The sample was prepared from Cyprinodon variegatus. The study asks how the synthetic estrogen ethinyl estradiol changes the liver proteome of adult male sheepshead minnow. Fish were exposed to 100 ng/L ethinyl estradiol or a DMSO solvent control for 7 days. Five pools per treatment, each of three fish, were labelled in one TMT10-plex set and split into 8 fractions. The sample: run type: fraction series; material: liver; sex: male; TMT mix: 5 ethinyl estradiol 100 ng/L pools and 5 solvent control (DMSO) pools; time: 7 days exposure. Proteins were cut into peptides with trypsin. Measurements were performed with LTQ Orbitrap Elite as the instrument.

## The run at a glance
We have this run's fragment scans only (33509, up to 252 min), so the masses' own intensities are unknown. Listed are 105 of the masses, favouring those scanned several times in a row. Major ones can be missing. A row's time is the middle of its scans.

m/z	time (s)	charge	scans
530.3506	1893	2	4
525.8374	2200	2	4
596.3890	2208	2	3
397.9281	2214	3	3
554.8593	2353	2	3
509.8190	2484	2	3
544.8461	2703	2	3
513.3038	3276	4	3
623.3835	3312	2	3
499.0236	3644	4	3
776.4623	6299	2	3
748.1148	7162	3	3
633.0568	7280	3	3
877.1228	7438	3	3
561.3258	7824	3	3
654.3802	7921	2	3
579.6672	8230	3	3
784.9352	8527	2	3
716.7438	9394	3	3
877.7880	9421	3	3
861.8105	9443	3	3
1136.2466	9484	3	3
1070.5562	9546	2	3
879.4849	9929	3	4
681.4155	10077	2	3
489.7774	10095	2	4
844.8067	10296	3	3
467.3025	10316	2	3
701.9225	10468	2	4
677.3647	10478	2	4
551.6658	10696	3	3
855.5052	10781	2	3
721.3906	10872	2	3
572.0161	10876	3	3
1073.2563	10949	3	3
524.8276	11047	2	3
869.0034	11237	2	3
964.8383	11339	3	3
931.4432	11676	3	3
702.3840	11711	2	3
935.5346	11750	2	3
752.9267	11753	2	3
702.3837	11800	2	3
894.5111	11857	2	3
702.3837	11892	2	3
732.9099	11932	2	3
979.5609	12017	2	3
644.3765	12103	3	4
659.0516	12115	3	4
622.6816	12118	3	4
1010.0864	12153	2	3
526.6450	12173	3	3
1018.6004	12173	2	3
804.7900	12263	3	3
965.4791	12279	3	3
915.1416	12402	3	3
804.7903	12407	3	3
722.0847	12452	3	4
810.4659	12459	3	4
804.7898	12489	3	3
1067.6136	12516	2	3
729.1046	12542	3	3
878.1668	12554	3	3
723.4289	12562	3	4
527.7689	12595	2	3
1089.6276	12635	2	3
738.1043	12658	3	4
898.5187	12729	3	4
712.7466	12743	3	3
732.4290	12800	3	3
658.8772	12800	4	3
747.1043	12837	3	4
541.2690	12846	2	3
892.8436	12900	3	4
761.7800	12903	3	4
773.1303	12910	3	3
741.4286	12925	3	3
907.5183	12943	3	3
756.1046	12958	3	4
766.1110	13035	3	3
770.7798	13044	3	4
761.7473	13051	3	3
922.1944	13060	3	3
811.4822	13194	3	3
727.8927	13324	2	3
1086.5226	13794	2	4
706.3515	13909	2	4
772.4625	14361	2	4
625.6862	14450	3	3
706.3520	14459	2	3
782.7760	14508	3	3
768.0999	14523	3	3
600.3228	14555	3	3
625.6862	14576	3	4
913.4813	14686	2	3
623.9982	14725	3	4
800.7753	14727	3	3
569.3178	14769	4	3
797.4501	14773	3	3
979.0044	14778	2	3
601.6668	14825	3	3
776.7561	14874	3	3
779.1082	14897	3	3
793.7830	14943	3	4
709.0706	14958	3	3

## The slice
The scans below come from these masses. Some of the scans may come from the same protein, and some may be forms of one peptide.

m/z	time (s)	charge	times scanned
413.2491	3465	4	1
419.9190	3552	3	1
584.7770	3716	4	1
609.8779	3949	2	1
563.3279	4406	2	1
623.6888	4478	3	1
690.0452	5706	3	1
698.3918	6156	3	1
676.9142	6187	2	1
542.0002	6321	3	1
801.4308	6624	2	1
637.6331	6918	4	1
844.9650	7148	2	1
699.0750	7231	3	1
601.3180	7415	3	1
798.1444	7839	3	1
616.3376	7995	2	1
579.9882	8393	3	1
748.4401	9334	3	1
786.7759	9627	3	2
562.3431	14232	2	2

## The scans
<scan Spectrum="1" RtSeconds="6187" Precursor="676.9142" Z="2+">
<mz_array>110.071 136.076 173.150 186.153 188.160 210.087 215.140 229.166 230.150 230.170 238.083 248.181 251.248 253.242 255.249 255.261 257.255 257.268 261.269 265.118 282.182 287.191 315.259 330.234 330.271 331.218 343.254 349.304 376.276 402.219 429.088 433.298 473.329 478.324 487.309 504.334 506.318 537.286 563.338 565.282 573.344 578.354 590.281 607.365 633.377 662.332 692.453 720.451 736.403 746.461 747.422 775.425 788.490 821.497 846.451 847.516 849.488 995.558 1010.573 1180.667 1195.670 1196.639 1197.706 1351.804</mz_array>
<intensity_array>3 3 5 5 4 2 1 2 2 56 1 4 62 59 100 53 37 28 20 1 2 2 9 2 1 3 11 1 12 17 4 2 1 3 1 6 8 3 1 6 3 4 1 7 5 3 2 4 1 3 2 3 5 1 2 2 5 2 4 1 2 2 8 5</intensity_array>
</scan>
Peptide matches:
#1 (tmt)-LYTLEQK(tmt)	90%
From: Acyl-CoA thioesterase 11 (A0A3Q2DA41)
Ions assigned:
y_1 376.276
y_2 504.334
y_3 633.377
y_4 746.461
y_5 847.516
y_6 1010.573
b_1 343.254
b_2 506.318
b_3 607.365
b_4 720.451
b_5 849.488
y_2-NH3 487.309
a_1 315.259
a_2 478.324
a_4 692.453
a_5 821.497
immonium Y 136.076
cleaved tag 230.170
Further peaks fit a co-eluting peptide: (tmt)-GDYPLAMK(tmt) [z=2] - b_2 402.219, b_3 565.282, y_3 578.354, b_4 662.332, y_5 788.490, b_6 846.451

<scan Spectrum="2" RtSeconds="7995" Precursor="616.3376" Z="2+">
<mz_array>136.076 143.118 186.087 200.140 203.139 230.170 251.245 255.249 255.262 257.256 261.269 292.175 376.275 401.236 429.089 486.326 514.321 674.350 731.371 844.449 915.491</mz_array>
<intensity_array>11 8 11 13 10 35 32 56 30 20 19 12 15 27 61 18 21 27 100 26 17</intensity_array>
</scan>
Peptide matches:
#1 (tmt)-GNLC(cam)GIANLA	99%
From: Cathepsin K (A0A3Q2DBK8)
Ions assigned:
y_2 203.139
b_2 401.236
b_3 514.321
b_4 674.350
b_5 731.371
b_6 844.449
b_7 915.491
a_3 486.326
AN internal 186.087
cleaved tag 230.170

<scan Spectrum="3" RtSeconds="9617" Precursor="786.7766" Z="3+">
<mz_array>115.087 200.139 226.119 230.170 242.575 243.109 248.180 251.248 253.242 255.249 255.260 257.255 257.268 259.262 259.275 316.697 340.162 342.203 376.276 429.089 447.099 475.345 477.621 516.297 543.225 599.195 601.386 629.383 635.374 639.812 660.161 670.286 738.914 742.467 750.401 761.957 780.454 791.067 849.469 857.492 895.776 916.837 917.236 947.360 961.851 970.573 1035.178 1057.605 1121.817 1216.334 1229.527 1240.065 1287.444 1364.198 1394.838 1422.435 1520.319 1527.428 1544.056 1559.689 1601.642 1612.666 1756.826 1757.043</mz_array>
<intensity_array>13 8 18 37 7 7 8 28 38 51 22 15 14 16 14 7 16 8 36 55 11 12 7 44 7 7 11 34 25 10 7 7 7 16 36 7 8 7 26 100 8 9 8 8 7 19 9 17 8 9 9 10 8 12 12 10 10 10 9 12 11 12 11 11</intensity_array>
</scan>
Peptide matches:
#1 (tmt)-TGQLIDLSPQNLVDC(cam)VK(tmt)	99%
From: Cathepsin K (A0A3Q2DBK8)
Ions assigned:
y_1 376.276
y_2 475.345
y_3 635.374
y_4 750.401
y_5 849.469
b_3 516.297
b_4 629.383
b_5 742.467
b_6 857.492
b_7 970.573
b_8 1057.605
a_4 601.386
PQN internal 340.162
LID internal 342.203
cleaved tag 230.170

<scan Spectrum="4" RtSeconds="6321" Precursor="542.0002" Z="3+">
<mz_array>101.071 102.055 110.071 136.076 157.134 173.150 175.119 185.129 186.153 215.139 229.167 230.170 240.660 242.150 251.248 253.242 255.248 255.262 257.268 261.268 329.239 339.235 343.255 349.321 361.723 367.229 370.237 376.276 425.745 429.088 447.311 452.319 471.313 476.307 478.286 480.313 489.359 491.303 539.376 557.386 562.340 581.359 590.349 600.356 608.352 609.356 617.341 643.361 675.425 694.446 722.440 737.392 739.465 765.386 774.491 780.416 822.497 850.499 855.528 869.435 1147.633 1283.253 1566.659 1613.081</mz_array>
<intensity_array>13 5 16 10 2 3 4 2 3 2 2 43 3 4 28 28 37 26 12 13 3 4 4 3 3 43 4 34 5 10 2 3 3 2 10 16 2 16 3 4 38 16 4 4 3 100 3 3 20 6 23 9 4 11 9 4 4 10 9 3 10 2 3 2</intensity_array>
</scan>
Peptide matches:
#1 (tmt)-HIEIQVLADK(tmt)	99%
From: Propionyl-CoA carboxylase alpha chain, mitochondrial (A0A3Q2E016)
Ions assigned:
y_1 376.276
y_2 491.303
y_3 562.340
y_4 675.425
y_5 774.491
b_1 367.229
b_2 480.313
b_2^2 240.660
b_3 609.356
b_4 722.440
b_4^2 361.723
b_5 850.499
a_1 339.235
a_2 452.319
a_3 581.359
a_4 694.446
LA-CO internal 157.134
LA internal 185.129
IQ internal 242.150
immonium Q 101.071
immonium E 102.055
immonium H 110.071
cleaved tag 230.170

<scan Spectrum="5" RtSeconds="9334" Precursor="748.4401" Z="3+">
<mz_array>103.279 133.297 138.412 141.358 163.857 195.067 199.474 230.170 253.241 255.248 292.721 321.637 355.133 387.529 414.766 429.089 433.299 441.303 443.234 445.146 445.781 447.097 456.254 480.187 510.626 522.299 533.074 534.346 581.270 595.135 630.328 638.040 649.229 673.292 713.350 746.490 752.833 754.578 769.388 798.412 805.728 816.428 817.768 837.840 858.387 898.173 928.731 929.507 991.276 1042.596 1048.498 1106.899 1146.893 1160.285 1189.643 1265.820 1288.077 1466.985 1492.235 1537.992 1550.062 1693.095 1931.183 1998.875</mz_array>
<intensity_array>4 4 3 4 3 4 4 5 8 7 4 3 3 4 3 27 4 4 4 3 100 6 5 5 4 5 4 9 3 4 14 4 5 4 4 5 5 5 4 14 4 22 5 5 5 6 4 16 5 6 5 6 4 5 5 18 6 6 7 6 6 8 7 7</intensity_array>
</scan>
Peptide matches:
#1 (tmt)-EVGDVSILVNNAGIVTGK(tmt)	90%
From: Short chain dehydrogenase/reductase family 16C, member 5a (A0A3Q2DGL0)
Ions assigned:
y_2 433.299
y_3 534.346
y_5 746.490
b_4 630.328
b_6 816.428
b_7 929.507
b_8 1042.596
b_6-H2O 798.412
cleaved tag 230.170

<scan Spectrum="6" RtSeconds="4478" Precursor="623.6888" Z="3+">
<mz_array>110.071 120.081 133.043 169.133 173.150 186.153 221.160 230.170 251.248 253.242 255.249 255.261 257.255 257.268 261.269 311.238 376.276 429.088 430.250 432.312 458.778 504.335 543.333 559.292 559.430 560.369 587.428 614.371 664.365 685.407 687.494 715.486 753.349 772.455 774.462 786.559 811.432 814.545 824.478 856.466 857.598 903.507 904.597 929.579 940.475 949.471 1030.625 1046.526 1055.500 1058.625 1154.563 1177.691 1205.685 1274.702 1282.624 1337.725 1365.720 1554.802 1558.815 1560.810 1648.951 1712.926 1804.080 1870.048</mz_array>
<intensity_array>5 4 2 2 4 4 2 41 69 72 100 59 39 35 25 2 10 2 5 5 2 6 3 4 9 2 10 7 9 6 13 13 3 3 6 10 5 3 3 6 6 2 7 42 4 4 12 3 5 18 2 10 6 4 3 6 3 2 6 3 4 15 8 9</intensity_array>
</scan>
Peptide matches:
#1 (tmt)-K(tmt)QVDEFC(cam)QK(tmt)	99%
From: Proteasome activator complex subunit 1 (A0A3Q2CAW6)
Ions assigned:
y_1 376.276
y_2 504.335
y_3 664.365
y_4 811.432
y_5 940.475
y_6 1055.500
y_7 1154.563
y_8 1282.624
b_1 587.428
b_2 715.486
b_3 814.545
b_4 929.579
b_5 1058.625
b_6 1205.685
b_7 1365.720
a_1 559.430
a_2 687.494
a_3 786.559
a_5 1030.625
a_6 1177.691
a_7 1337.725
immonium F 120.081
immonium C(cam) 133.043
cleaved tag 230.170

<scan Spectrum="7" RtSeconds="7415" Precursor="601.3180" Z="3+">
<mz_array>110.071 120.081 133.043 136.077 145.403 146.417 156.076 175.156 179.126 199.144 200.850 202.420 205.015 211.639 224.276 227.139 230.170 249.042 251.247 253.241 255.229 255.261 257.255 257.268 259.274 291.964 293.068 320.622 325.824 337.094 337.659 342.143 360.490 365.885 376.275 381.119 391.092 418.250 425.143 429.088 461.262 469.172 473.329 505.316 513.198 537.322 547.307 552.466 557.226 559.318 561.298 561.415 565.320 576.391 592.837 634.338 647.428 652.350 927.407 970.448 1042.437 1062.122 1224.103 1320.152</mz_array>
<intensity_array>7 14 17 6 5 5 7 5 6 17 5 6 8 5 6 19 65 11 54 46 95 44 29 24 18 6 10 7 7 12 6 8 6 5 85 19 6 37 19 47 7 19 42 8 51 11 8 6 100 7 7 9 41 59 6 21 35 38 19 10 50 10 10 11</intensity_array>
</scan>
Peptide matches:
#1 (tmt)-TSFSC(cam)DDLASLK(tmt)	99%
From: Proteasome activator complex subunit 1 (A0A3Q2CAW6)
Ions assigned:
y_1 376.275
y_3 576.391
y_4 647.428
b_2 418.250
b_3 565.320
b_4 652.350
b_6 927.407
b_7 1042.437
b_3-H2O 547.307
b_4-H2O 634.338
a_3 537.322
C(cam)DD internal 391.092
immonium F 120.081
immonium C(cam) 133.043
cleaved tag 230.170

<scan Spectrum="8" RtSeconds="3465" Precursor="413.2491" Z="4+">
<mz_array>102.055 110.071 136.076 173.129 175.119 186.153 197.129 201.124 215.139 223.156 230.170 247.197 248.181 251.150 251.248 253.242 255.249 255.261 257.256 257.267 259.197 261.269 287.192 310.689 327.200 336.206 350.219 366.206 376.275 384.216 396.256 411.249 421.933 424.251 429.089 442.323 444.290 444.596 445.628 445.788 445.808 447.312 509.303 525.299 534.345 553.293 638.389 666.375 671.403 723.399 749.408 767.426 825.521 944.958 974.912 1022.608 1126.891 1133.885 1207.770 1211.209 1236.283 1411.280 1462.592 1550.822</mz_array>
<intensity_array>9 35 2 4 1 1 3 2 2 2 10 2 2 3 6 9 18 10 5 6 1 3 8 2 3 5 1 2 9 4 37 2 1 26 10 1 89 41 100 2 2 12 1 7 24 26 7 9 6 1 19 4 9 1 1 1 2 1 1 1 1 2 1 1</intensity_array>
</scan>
Peptide matches:
#1 (tmt)-GHEITVLHSAK(tmt)	99%
From: UDP-glucuronosyltransferase (A0A3Q2EBN2)
Ions assigned:
y_1 376.275
y_2 447.312
y_3 534.345
y_4 671.403
y_4^2 336.206
b_1 287.192
b_2 424.251
b_3 553.293
b_4 666.375
b_5 767.426
b_5^2 384.216
y_4-H2O^2 327.200
b_5-H2O 749.408
a_1 259.197
a_2 396.256
a_3 525.299
VLH internal 350.219
immonium E 102.055
immonium H 110.071
cleaved tag 230.170

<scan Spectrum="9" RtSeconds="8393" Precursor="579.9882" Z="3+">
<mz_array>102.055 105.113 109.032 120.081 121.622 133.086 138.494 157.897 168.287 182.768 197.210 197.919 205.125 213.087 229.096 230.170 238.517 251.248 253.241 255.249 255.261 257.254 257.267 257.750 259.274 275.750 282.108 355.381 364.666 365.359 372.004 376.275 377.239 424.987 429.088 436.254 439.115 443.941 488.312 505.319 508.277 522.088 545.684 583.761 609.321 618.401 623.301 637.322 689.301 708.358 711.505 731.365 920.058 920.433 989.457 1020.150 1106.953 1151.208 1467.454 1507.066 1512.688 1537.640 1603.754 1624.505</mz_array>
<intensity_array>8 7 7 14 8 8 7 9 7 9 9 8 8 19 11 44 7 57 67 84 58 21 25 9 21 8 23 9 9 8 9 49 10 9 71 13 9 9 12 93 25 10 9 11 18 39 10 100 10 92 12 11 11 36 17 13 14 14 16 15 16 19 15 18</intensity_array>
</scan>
Peptide matches:
#1 (tmt)-FMEAPDSLIEK(tmt)	99%
From: Short chain dehydrogenase/reductase family 16C, member 5a (A0A3Q2DGL0)
Ions assigned:
y_1 376.275
y_2 505.319
y_3 618.401
b_1 377.239
b_2 508.277
b_3 637.322
b_4 708.358
b_6 920.433
b_7-H2O 989.457
a_3 609.321
immonium E 102.055
immonium F 120.081
cleaved tag 230.170

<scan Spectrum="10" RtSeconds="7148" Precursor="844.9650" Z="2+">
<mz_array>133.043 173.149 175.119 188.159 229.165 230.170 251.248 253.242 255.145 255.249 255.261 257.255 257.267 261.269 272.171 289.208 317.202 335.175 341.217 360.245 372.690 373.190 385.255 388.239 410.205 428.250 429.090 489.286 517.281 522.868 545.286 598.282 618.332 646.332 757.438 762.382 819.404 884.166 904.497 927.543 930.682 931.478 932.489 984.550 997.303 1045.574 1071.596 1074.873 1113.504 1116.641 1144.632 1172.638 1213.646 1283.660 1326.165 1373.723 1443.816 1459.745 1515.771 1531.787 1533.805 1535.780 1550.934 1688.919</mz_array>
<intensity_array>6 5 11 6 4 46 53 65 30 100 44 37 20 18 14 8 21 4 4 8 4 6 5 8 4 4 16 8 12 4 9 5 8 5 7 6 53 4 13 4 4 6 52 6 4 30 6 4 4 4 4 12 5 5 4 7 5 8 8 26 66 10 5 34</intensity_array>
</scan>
Peptide matches:
#1 (tmt)-SAETSGGLLVC(cam)LPR	99%
From: selenide, water dikinase (A0A3Q2E3W0)
Ions assigned:
y_1 175.119
y_2 272.171
y_3 385.255
y_4 545.286
y_6 757.438
y_8 927.543
y_10 1071.596
y_11 1172.638
b_1 317.202
b_2 388.239
b_3 517.281
b_4 618.332
b_6 762.382
b_7 819.404
b_8 932.489
b_9 1045.574
b_10 1144.632
y_2-NH3 255.145
a_1 289.208
a_2 360.245
a_3 489.286
a_8 904.497
a_10 1116.641
precursor 1688.919
GGLL internal 341.217
LVC(cam) internal 373.190
immonium C(cam) 133.043
cleaved tag 230.170

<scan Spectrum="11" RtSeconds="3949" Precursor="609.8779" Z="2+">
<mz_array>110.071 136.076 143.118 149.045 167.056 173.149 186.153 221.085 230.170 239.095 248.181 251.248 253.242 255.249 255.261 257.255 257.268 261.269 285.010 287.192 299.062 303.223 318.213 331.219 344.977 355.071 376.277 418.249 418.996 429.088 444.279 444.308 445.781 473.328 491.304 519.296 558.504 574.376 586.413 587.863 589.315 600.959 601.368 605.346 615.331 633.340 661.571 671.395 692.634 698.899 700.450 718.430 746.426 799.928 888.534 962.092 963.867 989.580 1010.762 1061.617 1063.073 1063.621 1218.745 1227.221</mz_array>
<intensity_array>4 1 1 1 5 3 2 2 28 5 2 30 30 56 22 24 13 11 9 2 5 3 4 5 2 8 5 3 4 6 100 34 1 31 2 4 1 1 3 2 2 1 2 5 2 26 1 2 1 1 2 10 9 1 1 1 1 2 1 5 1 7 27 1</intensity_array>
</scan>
Peptide matches:
#1 (tmt)-TSTNLPK(tmt)	99%
From: ATP-dependent RNA helicase (A0A3Q2EGR0)
Ions assigned:
y_1 376.277
y_2 473.328
y_3 586.413
y_4 700.450
y_6 888.534
b_1 331.219
b_2 418.249
b_3 519.296
b_4 633.340
b_5 746.426
b_4-H2O 615.331
a_1 303.223
a_3 491.304
a_4 605.346
a_5 718.430
precursor-NH3^2 601.368
precursor 1218.745
cleaved tag 230.170

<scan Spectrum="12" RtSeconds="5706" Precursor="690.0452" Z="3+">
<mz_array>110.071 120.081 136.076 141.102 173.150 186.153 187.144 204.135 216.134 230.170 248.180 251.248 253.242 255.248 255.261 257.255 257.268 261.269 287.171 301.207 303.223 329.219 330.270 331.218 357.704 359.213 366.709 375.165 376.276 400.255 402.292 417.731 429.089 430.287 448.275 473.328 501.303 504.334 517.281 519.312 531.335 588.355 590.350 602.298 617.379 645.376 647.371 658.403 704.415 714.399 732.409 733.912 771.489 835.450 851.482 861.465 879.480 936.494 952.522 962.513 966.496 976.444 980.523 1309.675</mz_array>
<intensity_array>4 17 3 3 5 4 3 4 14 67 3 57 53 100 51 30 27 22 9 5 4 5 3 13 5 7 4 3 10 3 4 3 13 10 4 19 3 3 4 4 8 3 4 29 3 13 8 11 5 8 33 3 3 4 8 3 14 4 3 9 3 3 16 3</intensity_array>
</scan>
Peptide matches:
#1 (tmt)-EGADPYNMMK(tmt)PK(tmt)	90%
From: Cytochrome c oxidase subunit 5B, mitochondrial (A0A3Q2CPT2)
Ions assigned:
y_1 376.276
y_2 473.328
y_8^2 733.912
b_1 359.213
b_4 602.298
a_1 331.218
immonium Y 136.076
cleaved tag 230.170

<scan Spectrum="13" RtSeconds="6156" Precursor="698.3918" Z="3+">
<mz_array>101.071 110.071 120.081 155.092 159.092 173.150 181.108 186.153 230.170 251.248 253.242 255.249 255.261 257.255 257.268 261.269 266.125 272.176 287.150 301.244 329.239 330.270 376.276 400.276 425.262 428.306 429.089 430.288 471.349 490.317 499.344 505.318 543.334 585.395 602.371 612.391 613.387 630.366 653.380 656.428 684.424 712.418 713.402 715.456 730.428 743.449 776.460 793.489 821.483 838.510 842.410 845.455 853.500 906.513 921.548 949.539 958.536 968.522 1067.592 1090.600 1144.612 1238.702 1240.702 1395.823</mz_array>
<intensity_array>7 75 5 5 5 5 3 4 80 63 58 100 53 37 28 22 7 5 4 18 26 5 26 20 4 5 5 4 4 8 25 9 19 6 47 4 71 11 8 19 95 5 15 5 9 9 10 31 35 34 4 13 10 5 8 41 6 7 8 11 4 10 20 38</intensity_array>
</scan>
Peptide matches:
#1 (tmt)-VAVNAHQWLDQPEK(tmt)	99%
From: selenide, water dikinase (A0A3Q2E3W0)
Ions assigned:
y_1 376.276
y_2 505.318
y_3 602.371
y_4 730.428
y_5 845.455
y_6 958.536
y_7 1144.612
b_1 329.239
b_2 400.276
b_3 499.344
b_4 613.387
b_5 684.424
b_6 821.483
b_7 949.539
y_4-H2O 712.418
y_4-NH3 713.402
a_1 301.244
a_3 471.349
a_4 585.395
a_5 656.428
a_6 793.489
a_7 921.548
HQ internal 266.125
immonium Q 101.071
immonium H 110.071
immonium W 159.092
cleaved tag 230.170

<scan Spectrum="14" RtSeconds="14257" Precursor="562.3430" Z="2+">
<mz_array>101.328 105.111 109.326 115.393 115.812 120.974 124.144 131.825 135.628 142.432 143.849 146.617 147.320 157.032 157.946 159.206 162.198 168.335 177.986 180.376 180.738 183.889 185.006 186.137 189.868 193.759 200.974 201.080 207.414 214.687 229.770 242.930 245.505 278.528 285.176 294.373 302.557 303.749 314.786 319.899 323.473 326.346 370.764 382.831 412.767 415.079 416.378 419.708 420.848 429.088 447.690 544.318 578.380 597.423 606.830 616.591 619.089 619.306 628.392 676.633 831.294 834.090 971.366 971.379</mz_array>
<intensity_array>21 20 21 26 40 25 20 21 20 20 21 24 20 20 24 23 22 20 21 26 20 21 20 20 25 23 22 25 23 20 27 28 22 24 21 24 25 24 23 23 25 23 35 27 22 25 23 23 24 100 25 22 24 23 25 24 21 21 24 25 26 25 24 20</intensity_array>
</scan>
Peptide matches: no reliable match

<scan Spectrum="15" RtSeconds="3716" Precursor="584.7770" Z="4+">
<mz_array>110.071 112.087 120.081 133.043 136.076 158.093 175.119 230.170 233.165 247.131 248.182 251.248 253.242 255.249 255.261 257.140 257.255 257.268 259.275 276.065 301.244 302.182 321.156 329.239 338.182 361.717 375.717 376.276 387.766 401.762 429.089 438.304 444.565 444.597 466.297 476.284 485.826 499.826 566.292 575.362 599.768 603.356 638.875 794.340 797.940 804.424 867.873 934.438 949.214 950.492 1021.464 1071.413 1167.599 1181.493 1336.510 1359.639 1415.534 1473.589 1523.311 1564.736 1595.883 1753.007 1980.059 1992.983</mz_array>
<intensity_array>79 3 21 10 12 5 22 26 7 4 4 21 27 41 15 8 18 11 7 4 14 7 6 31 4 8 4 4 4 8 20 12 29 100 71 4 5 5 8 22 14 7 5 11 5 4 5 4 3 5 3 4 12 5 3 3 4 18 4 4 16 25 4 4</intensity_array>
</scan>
Peptide matches:
#1 (tmt)-VHHFIC(cam)DC(cam)SNRDEVYR	99%
From: Short chain dehydrogenase/reductase family 16C, member 5a (A0A3Q2DGL0)
Ions assigned:
y_1 175.119
y_2 338.182
y_4 566.292
y_9^2 599.768
y_11 1473.589
b_1 329.239
b_2 466.297
b_3 603.356
b_3^2 302.182
b_4^2 375.717
y_1-NH3 158.093
y_2-NH3 321.156
y_7-NH3 934.438
y_8-NH3 1021.464
y_9-NH3 1181.493
a_1 301.244
a_2 438.304
a_3 575.362
C(cam)D internal 276.065
immonium H 110.071
immonium R-NH3 112.087
immonium F 120.081
immonium C(cam) 133.043
immonium Y 136.076
cleaved tag 230.170

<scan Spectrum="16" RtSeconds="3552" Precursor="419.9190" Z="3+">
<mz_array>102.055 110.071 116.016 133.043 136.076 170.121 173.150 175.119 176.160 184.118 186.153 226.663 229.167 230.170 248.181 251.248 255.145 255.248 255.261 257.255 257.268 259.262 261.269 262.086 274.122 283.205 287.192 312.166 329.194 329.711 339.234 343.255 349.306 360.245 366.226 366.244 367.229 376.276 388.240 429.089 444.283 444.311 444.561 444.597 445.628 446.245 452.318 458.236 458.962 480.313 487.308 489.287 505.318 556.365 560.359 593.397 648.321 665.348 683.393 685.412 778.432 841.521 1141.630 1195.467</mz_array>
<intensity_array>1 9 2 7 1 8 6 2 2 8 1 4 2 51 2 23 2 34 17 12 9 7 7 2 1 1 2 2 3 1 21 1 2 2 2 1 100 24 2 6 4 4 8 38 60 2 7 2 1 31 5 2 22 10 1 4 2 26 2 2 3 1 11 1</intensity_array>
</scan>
Peptide matches:
#1 (tmt)-HILNYGRR	45%
#2 anything else	55%
From: Mitochondrial-processing peptidase subunit beta (A0A3Q2CQY4), if the peptide is right
Ions assigned:
y_1 175.119
y_3 388.240
y_5 665.348
y_6 778.432
b_1 367.229
b_1^2 184.118
b_2 480.313
b_3 593.397
y_5-NH3 648.321
a_1 339.234
a_2 452.318
immonium H 110.071
immonium Y 136.076
cleaved tag 230.170

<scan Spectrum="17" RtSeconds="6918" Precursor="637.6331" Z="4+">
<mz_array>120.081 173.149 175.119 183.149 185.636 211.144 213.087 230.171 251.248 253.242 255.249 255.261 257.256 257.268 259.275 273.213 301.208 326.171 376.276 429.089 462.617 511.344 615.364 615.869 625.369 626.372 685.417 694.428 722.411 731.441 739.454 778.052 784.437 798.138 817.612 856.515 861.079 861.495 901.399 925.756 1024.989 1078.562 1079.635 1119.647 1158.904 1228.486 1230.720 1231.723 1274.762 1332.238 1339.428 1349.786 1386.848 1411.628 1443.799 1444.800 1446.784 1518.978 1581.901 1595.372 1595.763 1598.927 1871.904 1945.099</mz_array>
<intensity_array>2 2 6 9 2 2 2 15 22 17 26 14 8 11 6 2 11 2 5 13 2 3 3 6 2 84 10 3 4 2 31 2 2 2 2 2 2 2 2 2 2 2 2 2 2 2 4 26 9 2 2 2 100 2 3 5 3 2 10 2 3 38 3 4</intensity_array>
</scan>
Peptide matches:
#1 (tmt)-APLDIPIPDPAK(tmt)EEAK(tmt)R	99%
From: Proteasome activator complex subunit 1 (A0A3Q2CAW6)
Ions assigned:
y_1 175.119
y_5 861.495
y_8 1386.848
y_10 1598.927
y_11^2 856.515
b_1 301.208
b_3 511.344
b_4 626.372
b_5 739.454
b_14 1945.099
y_8-NH3^2 685.417
y_10-NH3 1581.901
a_1 273.213
PL-CO internal 183.149
PL internal 211.144
PD internal 213.087
PLD internal 326.171
PAK(tmt)EE internal 784.437
cleaved tag 230.171

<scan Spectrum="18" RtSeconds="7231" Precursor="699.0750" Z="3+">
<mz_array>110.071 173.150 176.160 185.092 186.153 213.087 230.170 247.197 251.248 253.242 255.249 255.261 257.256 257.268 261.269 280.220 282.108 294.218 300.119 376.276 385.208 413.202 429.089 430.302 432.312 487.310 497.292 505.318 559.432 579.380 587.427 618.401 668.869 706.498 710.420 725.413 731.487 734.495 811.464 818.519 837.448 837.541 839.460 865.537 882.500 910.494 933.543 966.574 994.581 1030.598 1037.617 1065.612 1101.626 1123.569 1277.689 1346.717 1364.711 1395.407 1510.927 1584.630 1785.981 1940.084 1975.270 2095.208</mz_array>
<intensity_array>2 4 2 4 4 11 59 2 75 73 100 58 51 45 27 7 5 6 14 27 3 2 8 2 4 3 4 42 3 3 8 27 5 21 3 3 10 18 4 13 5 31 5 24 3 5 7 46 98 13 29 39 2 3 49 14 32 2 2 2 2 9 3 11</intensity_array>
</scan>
Relative to scan 9, this peptide measures about 357.26 Da heavier. Shared peaks include that scan's y_1, y_2 and y_3. Moved by the same mass: that scan's b_1 to 734.495 (b_2 here), b_2 to 865.537 (b_3 here), b_3 to 994.581 (b_4 here), b_4 to 1065.612 (b_5 here), b_6 to 1277.689 (b_7 here).
Peptide matches:
#1 (tmt)-K(tmt)FMEAPDSLIEK(tmt)	99%
From: Short chain dehydrogenase/reductase family 16C, member 5a (A0A3Q2DGL0)
Ions assigned:
y_1 376.276
y_2 505.318
y_3 618.401
y_4 731.487
y_5 818.519
y_6 933.543
y_7 1030.598
y_8 1101.626
b_1 587.427
b_1^2 294.218
b_2 734.495
b_3 865.537
b_4 994.581
b_5 1065.612
b_7 1277.689
y_2-H2O 487.310
b_8-H2O 1346.717
a_1 559.432
a_2 706.498
a_3 837.541
a_5 1037.617
precursor 2095.208
PD-CO internal 185.092
PD internal 213.087
PDS-H2O internal 282.108
PDS internal 300.119
PDSL internal 413.202
cleaved tag 230.170

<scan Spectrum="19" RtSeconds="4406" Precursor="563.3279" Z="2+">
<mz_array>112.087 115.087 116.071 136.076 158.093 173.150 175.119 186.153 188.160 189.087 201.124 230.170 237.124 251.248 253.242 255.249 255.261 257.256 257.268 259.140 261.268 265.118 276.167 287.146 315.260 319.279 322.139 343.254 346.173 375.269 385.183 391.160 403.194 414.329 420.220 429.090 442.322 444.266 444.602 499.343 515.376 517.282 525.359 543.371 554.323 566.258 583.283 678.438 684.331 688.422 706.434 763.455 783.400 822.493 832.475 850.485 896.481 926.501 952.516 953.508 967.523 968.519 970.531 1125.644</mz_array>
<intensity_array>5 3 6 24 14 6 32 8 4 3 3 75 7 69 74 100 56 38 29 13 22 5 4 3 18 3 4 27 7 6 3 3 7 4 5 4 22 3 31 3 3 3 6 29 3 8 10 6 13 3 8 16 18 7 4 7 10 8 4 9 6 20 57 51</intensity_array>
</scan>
Peptide matches:
#1 (tmt)-LVTYGSTR	99%
From: Propionyl-CoA carboxylase alpha chain, mitochondrial (A0A3Q2E016)
Ions assigned:
y_1 175.119
y_2 276.167
y_4 420.220
y_5 583.283
y_6 684.331
y_7 783.400
b_1 343.254
b_2 442.322
b_3 543.371
b_4 706.434
b_5 763.455
b_6 850.485
y_1-NH3 158.093
y_2-NH3 259.140
y_3-NH3 346.173
y_4-NH3 403.194
y_5-NH3 566.258
b_3-H2O 525.359
b_4-H2O 688.422
b_6-H2O 832.475
a_1 315.260
a_2 414.329
a_3 515.376
a_4 678.438
a_6 822.493
precursor-H2O^2 554.323
precursor 1125.644
TYG internal 322.139
immonium R-NH3 112.087
immonium Y 136.076
cleaved tag 230.170

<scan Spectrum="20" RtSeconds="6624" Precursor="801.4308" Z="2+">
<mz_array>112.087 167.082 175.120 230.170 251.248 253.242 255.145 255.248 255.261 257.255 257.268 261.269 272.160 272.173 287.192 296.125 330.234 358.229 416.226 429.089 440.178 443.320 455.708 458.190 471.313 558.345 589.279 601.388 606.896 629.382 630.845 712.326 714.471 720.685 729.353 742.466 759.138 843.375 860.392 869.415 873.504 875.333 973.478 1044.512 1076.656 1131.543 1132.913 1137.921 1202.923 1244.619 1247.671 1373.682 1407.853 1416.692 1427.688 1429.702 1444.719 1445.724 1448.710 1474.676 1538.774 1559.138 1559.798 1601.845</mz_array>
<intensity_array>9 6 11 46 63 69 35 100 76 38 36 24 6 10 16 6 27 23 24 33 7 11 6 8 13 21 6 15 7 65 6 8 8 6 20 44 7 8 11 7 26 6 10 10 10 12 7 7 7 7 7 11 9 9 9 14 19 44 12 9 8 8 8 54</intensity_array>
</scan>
Peptide matches:
#1 (tmt)-GALSAIMPSEGSPR	99%
From: Ubiquinone biosynthesis monooxygenase COQ6, mitochondrial (COQ6, A0A3Q2EKU4)
Ions assigned:
y_1 175.120
y_2 272.173
y_4 416.226
y_7 729.353
y_8 860.392
y_9 973.478
y_10 1044.512
y_11 1131.543
y_12 1244.619
b_1 287.192
b_2 358.229
b_3 471.313
b_4 558.345
b_5 629.382
b_6 742.466
b_7 873.504
y_2-NH3 255.145
y_7-NH3 712.326
y_8-NH3 843.375
a_2 330.234
a_3 443.320
a_5 601.388
a_6 714.471
precursor 1601.845
ALS internal 272.160
PSEGS internal 458.190
immonium R-NH3 112.087
cleaved tag 230.170

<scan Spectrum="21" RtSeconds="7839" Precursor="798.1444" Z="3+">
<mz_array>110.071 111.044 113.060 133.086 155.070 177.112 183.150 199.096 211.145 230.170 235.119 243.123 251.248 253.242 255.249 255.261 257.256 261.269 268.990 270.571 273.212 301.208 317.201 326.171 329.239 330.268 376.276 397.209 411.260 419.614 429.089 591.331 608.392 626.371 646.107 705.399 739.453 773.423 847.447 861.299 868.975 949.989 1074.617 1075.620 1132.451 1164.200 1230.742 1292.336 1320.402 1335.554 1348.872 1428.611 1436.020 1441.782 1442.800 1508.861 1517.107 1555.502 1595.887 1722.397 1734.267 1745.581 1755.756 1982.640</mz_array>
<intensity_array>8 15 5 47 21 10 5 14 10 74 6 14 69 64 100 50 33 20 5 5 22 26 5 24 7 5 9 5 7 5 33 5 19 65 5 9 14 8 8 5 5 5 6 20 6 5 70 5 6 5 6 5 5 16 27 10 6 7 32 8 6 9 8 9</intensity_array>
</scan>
Peptide matches:
#1 (tmt)-APLDIPIPDPAK(tmt)EEAK(tmt) via the M+1 peak	80%
#2 anything else	20%
From: Proteasome activator complex subunit 1 (A0A3Q2CAW6), if the peptide is right
Ions assigned:
y_1 376.276
y_4 705.399
y_7 1230.742
b_1 301.208
b_4 626.371
b_5 739.453
a_1 273.212
PLD internal 326.171
cleaved tag 230.170

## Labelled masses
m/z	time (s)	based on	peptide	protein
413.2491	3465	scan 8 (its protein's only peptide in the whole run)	(tmt)-GHEITVLHSAK(tmt)	UDP-glucuronosyltransferase (A0A3Q2EBN2) (rests on one peptide)
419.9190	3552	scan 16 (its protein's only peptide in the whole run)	(tmt)-HILNYGRR (only a guess)	Mitochondrial-processing peptidase subunit beta (A0A3Q2CQY4), if the peptide is right (rests on one peptide)
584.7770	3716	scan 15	(tmt)-VHHFIC(cam)DC(cam)SNRDEVYR	Short chain dehydrogenase/reductase family 16C, member 5a (A0A3Q2DGL0)
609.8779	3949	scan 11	(tmt)-TSTNLPK(tmt)	ATP-dependent RNA helicase (A0A3Q2EGR0)
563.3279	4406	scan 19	(tmt)-LVTYGSTR	Propionyl-CoA carboxylase alpha chain, mitochondrial (A0A3Q2E016)
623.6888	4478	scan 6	(tmt)-K(tmt)QVDEFC(cam)QK(tmt)	Proteasome activator complex subunit 1 (A0A3Q2CAW6)
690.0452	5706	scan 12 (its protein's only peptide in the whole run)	(tmt)-EGADPYNMMK(tmt)PK(tmt)	Cytochrome c oxidase subunit 5B, mitochondrial (A0A3Q2CPT2) (rests on one peptide)
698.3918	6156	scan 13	(tmt)-VAVNAHQWLDQPEK(tmt)	selenide, water dikinase (A0A3Q2E3W0)
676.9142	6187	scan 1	(tmt)-LYTLEQK(tmt)	Acyl-CoA thioesterase 11 (A0A3Q2DA41)
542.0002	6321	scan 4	(tmt)-HIEIQVLADK(tmt)	Propionyl-CoA carboxylase alpha chain, mitochondrial (A0A3Q2E016)
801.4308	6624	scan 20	(tmt)-GALSAIMPSEGSPR	COQ6
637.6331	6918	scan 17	(tmt)-APLDIPIPDPAK(tmt)EEAK(tmt)R	Proteasome activator complex subunit 1 (A0A3Q2CAW6)
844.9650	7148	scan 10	(tmt)-SAETSGGLLVC(cam)LPR	selenide, water dikinase (A0A3Q2E3W0)
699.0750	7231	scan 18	(tmt)-K(tmt)FMEAPDSLIEK(tmt)	Short chain dehydrogenase/reductase family 16C, member 5a (A0A3Q2DGL0)
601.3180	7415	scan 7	(tmt)-TSFSC(cam)DDLASLK(tmt)	Proteasome activator complex subunit 1 (A0A3Q2CAW6)
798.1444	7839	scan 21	(tmt)-APLDIPIPDPAK(tmt)EEAK(tmt) via the M+1 peak (uncertain)	Proteasome activator complex subunit 1 (A0A3Q2CAW6), if the peptide is right
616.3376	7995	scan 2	(tmt)-GNLC(cam)GIANLA	Cathepsin K (A0A3Q2DBK8)
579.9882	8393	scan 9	(tmt)-FMEAPDSLIEK(tmt)	Short chain dehydrogenase/reductase family 16C, member 5a (A0A3Q2DGL0)
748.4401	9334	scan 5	(tmt)-EVGDVSILVNNAGIVTGK(tmt)	Short chain dehydrogenase/reductase family 16C, member 5a (A0A3Q2DGL0)
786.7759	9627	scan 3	(tmt)-TGQLIDLSPQNLVDC(cam)VK(tmt)	Cathepsin K (A0A3Q2DBK8)
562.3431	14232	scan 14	unknown	-

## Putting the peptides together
- Scans 2 and 3: 2 peptides of Cathepsin K (A0A3Q2DBK8). These scans cover residues 160-176 and 320-329 of its 334 residues.
- Scans 4 and 19: 2 peptides of Propionyl-CoA carboxylase alpha chain, mitochondrial (A0A3Q2E016). These scans cover residues 165-174 and 348-355 of its 624 residues.
- Scans 5, 9, 15 and 18: 4 peptides of Short chain dehydrogenase/reductase family 16C, member 5a (A0A3Q2DGL0). These scans cover residues 88-103 and 111-140 of its 306 residues.
- Scans 6, 7 and 17: 3 peptides of Proteasome activator complex subunit 1 (A0A3Q2CAW6). These scans cover residues 12-20 and 46-74 of its 252 residues. Scan 21 may belong here too.
- Scans 10 and 13: 2 peptides of selenide, water dikinase (A0A3Q2E3W0). These scans cover residues 140-153 and 250-263 of its 334 residues.